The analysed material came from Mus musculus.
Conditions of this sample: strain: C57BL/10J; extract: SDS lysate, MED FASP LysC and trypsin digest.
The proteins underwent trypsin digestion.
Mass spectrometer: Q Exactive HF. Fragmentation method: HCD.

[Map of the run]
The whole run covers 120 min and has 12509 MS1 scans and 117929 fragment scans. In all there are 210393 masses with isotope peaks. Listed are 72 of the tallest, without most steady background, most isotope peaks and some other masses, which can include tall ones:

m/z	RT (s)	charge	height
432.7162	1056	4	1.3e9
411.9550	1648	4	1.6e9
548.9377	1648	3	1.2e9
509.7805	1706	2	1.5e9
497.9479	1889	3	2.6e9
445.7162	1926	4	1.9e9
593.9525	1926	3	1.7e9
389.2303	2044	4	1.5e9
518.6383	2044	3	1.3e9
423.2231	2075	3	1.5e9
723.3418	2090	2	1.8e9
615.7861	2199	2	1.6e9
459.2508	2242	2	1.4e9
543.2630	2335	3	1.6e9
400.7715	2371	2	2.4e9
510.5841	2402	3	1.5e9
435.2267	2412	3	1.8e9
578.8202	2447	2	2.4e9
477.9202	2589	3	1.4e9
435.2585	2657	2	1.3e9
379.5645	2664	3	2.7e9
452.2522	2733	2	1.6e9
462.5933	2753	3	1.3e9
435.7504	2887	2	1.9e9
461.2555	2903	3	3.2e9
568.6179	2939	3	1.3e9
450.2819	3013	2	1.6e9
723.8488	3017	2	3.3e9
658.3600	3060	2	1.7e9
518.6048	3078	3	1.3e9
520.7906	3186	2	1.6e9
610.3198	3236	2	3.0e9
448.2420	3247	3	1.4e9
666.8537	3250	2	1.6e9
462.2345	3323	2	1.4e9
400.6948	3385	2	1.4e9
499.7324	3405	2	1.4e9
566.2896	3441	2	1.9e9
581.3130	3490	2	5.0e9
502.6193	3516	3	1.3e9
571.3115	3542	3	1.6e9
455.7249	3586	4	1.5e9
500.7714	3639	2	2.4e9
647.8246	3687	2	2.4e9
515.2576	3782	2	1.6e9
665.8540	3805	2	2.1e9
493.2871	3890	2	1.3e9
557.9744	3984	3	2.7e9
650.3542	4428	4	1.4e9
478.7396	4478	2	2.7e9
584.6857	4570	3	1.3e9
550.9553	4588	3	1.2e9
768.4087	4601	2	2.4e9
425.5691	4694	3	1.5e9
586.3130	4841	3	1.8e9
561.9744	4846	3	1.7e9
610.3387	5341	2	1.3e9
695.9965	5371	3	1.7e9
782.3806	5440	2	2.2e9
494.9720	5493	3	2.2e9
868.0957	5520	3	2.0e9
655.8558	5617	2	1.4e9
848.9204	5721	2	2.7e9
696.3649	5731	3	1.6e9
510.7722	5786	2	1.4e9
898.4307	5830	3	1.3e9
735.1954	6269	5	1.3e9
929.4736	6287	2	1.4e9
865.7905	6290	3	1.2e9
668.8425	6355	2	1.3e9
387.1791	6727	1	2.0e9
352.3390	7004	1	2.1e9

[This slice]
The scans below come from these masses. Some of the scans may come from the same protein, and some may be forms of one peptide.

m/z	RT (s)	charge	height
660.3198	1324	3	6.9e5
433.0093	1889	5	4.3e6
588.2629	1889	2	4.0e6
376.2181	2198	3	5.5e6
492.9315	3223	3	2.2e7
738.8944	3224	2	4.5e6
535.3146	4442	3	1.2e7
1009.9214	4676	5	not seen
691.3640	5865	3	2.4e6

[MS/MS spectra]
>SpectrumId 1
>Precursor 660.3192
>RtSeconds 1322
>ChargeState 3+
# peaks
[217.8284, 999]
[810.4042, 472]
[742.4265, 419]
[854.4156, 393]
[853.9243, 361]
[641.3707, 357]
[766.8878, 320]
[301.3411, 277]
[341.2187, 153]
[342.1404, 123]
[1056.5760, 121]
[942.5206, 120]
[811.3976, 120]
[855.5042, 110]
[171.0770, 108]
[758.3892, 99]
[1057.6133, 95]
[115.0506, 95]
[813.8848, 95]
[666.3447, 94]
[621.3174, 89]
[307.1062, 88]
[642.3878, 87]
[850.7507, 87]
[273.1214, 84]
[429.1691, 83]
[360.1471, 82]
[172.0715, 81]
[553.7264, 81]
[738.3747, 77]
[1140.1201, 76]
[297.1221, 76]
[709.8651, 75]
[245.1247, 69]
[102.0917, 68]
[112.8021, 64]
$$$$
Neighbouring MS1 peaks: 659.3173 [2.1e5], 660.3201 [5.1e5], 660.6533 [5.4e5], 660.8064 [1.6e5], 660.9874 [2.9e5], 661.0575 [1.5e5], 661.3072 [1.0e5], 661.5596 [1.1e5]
Rank 1: GGGTSSGGSSSTNSLTGSRPPK (99%)
Protein: Early estrogen-induced gene 1 protein (Eeig1, Q78T81)
Fragment ions: 341.2187 [y3 +PPK] | 641.3707 [y6 +GSR] | 742.4265 [y7 +T] | 855.5042 [y8 +L] | 942.5206 [y9 +S] | 1056.5760 [y10 +N] | 666.3447 [y13²⁺ +SST] | 709.8651 [y14²⁺ +S] | 738.3747 [y15²⁺ +G] | 766.8878 [y16²⁺ +G] | 810.4042 [y17²⁺ +S] | 853.9243 [y18²⁺ +S] | 115.0506 [b2 +GG] | 172.0715 [b3 +G] | 273.1214 [b4 +T] | 360.1471 [b5 +S] | 342.1404 [b5-H2O] | 429.1691 [b6-H2O] | 245.1247 [a4]

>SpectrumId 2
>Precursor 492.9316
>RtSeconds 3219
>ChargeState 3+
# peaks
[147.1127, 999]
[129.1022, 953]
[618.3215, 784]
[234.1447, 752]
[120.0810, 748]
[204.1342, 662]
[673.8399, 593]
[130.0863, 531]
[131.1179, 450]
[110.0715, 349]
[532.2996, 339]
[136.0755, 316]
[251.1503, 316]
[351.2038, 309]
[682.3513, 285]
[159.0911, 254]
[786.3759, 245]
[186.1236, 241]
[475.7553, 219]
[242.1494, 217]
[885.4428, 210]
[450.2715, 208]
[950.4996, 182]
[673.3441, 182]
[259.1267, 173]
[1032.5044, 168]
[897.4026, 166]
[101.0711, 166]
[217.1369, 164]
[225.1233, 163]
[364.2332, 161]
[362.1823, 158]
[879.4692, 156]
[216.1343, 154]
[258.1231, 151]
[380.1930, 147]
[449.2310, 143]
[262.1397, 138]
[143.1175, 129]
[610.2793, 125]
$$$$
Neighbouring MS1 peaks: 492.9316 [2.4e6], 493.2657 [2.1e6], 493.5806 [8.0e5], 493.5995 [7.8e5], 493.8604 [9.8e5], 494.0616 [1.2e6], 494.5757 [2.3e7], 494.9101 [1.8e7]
Rank 1: IQGDLAGRTDVFGK (99%)
Protein: Junctional adhesion molecule C (Jam3, Q9D8B7)
Fragment ions: 147.1127 [y1 +K] | 204.1342 [y2 +G] | 351.2038 [y3 +F] | 450.2715 [y4 +V] | 879.4692 [y8] | 950.4996 [y9 +A] | 475.7553 [y9²⁺] | 532.2996 [y10²⁺ +L] | 618.3215 [y12²⁺ +GD] | 682.3513 [y13²⁺ +Q] | 242.1494 [b2 +IQ] | 129.1022 [y1-H2O] | 130.0863 [y1-NH3] | 186.1236 [y2-H2O] | 673.3441 [y13-H2O²⁺] | 673.8399 [y13-NH3²⁺] | 225.1233 [b2-NH3] | 101.0711 [imm(Q)] | 120.0810 [imm(F)]

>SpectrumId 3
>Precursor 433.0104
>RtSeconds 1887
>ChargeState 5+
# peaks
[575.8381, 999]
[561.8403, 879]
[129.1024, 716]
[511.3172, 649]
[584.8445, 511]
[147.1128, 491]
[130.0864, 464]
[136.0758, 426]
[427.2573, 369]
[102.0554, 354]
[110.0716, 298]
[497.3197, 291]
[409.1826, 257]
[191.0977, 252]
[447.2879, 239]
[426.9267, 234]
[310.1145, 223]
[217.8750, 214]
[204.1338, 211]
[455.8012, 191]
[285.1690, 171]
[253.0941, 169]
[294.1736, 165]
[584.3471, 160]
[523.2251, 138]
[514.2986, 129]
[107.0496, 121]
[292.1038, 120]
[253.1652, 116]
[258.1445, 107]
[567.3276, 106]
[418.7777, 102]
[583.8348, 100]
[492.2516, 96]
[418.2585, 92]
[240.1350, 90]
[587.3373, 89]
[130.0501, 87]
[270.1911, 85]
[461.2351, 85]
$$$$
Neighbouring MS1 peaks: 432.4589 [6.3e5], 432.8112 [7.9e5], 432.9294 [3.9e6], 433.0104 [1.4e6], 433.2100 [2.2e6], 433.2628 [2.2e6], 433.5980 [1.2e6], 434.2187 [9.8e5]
Rank 1: HDGVNYIRTSEEGDFRHK isolated at M+1 (90%)
Protein: Junctional adhesion molecule C (Jam3, Q9D8B7)
Fragment ions: 147.1128 [y1 +K] | 587.3373 [y4 +FRH] | 294.1736 [y4²⁺] | 492.2516 [y12³⁺] | 253.0941 [b2 +HD] | 310.1145 [b3 +G] | 409.1826 [b4 +V] | 523.2251 [b5 +N] | 129.1024 [y1-H2O] | 130.0864 [y1-NH3] | 292.1038 [b3-H2O] | 102.0554 [imm(E)] | 110.0716 [imm(H)] | 136.0758 [imm(Y)]

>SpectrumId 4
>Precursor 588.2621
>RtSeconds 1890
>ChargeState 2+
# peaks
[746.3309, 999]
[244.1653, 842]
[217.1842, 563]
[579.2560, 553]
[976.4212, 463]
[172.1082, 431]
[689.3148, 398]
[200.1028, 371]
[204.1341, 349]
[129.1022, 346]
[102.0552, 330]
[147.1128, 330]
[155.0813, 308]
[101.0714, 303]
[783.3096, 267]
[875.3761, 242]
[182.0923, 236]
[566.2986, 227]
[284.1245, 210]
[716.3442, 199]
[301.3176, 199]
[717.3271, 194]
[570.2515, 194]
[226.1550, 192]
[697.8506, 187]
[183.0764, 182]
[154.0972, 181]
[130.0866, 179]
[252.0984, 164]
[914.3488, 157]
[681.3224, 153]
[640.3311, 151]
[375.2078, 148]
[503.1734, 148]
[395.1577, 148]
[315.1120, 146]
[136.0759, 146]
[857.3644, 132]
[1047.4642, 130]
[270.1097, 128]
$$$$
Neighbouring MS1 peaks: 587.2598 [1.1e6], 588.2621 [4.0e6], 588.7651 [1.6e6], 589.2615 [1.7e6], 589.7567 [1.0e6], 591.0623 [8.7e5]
Rank 1: QATEGPCNMPK (99%)
Protein: Enoyl-CoA delta isomerase 2 (Eci2, Q9WUR2)
Fragment ions: 147.1128 [y1 +K] | 244.1653 [y2 +P] | 375.2078 [y3 +M] | 689.3148 [y6 +PCN] | 746.3309 [y7 +G] | 875.3761 [y8 +E] | 976.4212 [y9 +T] | 1047.4642 [y10 +A] | 200.1028 [b2 +QA] | 129.1022 [y1-H2O] | 130.0866 [y1-NH3] | 226.1550 [y2-H2O] | 857.3644 [y8-H2O] | 182.0923 [b2-H2O] | 183.0764 [b2-NH3] | 284.1245 [b3-NH3] | 783.3096 [b8-H2O] | 914.3488 [b9-H2O] | 101.0714 [a1] | 172.1082 [a2] | 579.2560 [prec-H2O²⁺] | 155.0813 [internal-GP] | 315.1120 [internal-PCN] | 102.0552 [imm(E)]

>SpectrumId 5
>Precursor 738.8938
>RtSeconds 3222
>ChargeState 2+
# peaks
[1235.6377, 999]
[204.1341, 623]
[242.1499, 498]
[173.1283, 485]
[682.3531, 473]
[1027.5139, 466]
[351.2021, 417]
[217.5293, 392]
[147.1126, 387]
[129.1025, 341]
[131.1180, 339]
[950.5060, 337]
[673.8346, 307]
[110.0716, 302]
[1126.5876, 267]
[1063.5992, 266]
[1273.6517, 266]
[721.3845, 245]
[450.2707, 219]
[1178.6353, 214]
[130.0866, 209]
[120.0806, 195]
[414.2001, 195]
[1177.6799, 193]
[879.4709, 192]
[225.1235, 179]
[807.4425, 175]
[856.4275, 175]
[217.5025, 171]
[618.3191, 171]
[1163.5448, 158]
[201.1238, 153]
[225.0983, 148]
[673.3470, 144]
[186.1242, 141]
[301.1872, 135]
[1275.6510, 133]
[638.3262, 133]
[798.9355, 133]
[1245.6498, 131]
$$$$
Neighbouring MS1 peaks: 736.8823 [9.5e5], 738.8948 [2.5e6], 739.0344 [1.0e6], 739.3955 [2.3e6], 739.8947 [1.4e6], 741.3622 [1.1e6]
Same neutral mass as scan 2, in a different charge state and at about the same time. Recurring here: that scan's y1, y2, y3, y4, y8, y9, y12²⁺ and y13²⁺.
Rank 1: IQGDLAGRTDVFGK (99%)
Protein: Junctional adhesion molecule C (Jam3, Q9D8B7)
Fragment ions: 147.1126 [y1 +K] | 204.1341 [y2 +G] | 351.2021 [y3 +F] | 450.2707 [y4 +V] | 879.4709 [y8] | 950.5060 [y9 +A] | 1063.5992 [y10 +L] | 1235.6377 [y12 +GD] | 618.3191 [y12²⁺] | 682.3531 [y13²⁺ +Q] | 242.1499 [b2 +IQ] | 414.2001 [b4 +GD] | 1027.5139 [b10] | 1126.5876 [b11 +V] | 1273.6517 [b12 +F] | 129.1025 [y1-H2O] | 130.0866 [y1-NH3] | 186.1242 [y2-H2O] | 673.3470 [y13-H2O²⁺] | 673.8346 [y13-NH3²⁺] | 225.1235 [b2-NH3] | 120.0806 [imm(F)]

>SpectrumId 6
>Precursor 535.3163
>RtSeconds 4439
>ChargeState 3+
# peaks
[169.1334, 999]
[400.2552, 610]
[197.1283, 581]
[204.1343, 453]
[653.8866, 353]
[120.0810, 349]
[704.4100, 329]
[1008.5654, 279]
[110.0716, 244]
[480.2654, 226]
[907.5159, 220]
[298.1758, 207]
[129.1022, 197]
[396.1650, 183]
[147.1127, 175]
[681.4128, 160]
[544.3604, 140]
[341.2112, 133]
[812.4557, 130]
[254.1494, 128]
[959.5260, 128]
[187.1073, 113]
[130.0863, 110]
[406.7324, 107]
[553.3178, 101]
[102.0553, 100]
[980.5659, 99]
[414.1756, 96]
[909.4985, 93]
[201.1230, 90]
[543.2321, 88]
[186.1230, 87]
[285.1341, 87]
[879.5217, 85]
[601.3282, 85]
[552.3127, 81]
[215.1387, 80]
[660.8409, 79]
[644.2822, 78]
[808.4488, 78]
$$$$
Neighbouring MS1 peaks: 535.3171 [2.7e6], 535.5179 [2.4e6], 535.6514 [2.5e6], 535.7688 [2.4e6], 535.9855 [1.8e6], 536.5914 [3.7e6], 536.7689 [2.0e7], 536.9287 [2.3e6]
Rank 1: PVTPVCRIPAAVPVGK (90%)
Protein: Junctional adhesion molecule C (Jam3, Q9D8B7)
Fragment ions: 147.1127 [y1 +K] | 204.1343 [y2 +G] | 400.2552 [y4 +PV] | 653.8866 [y13²⁺] | 704.4100 [y14²⁺ +T] | 197.1283 [b2 +PV] | 298.1758 [b3 +T] | 553.3178 [b11²⁺] | 129.1022 [y1-H2O] | 130.0863 [y1-NH3] | 186.1230 [y2-H2O] | 187.1073 [y2-NH3] | 169.1334 [a2] | 201.1230 [internal-VT] | 254.1494 [internal-PVG]

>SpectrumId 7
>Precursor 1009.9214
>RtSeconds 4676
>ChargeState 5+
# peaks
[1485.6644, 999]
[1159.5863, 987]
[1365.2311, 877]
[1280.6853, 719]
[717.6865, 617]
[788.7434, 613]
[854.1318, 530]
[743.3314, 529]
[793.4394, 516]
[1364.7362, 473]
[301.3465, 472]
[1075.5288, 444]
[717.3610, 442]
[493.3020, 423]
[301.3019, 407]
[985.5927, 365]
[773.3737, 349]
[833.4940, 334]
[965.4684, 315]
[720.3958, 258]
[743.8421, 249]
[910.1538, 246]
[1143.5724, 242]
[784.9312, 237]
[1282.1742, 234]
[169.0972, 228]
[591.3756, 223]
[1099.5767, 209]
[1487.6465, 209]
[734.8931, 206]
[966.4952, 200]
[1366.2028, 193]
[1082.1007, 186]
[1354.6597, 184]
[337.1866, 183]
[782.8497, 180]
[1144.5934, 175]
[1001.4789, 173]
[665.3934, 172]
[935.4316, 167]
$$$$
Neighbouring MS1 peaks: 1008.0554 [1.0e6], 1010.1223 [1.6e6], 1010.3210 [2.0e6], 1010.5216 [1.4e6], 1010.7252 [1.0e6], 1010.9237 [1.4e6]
Rank 1: none found

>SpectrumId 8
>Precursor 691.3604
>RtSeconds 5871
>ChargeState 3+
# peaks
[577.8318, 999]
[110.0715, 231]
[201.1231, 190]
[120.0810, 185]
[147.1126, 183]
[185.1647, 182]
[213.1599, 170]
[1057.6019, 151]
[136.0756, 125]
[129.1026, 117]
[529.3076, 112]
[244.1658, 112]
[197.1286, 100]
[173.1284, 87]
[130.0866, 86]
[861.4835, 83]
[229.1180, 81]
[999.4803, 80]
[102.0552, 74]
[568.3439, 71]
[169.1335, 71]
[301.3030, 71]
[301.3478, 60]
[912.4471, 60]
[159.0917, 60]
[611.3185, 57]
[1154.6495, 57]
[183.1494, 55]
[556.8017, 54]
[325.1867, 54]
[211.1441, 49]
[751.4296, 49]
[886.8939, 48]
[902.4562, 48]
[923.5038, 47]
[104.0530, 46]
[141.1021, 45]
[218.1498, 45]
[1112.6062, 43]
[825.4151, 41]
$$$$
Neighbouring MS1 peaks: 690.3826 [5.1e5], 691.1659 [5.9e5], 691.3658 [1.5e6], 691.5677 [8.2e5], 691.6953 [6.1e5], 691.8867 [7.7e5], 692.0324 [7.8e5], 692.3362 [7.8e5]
Rank 1: VPLPHSILSESSDVCLFTK (90%)
Protein: Ribosomal L1 domain-containing protein 1 (Rsl1d1, Q8BVY0)
Fragment ions: 147.1126 [y1 +K] | 611.3185 [y5] | 825.4151 [y7 +DV] | 912.4471 [y8 +S] | 999.4803 [y9 +S] | 197.1286 [b2 +VP] | 129.1026 [y1-H2O] | 130.0866 [y1-NH3] | 169.1335 [a2] | 102.0552 [imm(E)] | 110.0715 [imm(H)] | 120.0810 [imm(F)]

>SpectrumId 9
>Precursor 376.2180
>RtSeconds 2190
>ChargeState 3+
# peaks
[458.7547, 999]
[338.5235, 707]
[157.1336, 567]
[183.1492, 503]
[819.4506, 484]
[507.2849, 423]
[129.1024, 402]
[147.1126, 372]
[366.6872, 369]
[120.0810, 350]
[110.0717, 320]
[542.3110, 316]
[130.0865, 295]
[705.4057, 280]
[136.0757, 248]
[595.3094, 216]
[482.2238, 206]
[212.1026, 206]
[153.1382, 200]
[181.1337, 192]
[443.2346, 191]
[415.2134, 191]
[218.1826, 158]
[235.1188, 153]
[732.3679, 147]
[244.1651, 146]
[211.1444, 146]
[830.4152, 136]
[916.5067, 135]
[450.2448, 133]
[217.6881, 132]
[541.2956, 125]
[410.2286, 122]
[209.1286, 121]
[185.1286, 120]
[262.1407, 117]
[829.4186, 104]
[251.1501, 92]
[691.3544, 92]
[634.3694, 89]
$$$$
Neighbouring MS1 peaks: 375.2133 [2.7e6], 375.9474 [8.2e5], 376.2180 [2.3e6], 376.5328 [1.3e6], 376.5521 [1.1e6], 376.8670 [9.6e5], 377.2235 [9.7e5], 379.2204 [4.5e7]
Rank 1: LPPNAMRISK (99%)
Protein: Enoyl-CoA delta isomerase 2 (Eci2, Q9WUR2)
Fragment ions: 147.1126 [y1 +K] | 634.3694 [y5] | 705.4057 [y6 +A] | 819.4506 [y7 +N] | 410.2286 [y7²⁺] | 916.5067 [y8 +P] | 458.7547 [y8²⁺] | 507.2849 [y9²⁺ +P] | 338.5235 [y9³⁺] | 211.1444 [b2 +LP] | 129.1024 [y1-H2O] | 130.0865 [y1-NH3] | 450.2448 [y8-NH3²⁺] | 183.1492 [a2]

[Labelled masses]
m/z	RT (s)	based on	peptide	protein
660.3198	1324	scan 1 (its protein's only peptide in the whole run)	GGGTSSGGSSSTNSLTGSRPPK	Eeig1 (rests on one peptide)
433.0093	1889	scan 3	HDGVNYIRTSEEGDFRHK isolated at M+1	Jam3
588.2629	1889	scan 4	QATEGPCNMPK	Eci2
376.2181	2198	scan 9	LPPNAMRISK	Eci2
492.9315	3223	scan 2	IQGDLAGRTDVFGK	Jam3
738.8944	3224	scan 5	IQGDLAGRTDVFGK	Jam3
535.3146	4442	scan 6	PVTPVCRIPAAVPVGK	Jam3
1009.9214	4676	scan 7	unassigned	-
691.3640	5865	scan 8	VPLPHSILSESSDVCLFTK	Rsl1d1

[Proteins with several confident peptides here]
- Scans 2, 3, 5 and 6: 3 peptides of Junctional adhesion molecule C (Jam3, Q9D8B7). These scans cover residues 84-97, 139-154 and 288-305 of its 310 residues.
- Scans 4 and 9: 2 peptides of Enoyl-CoA delta isomerase 2 (Eci2, Q9WUR2). These scans cover residues 69-79 and 337-346 of its 391 residues.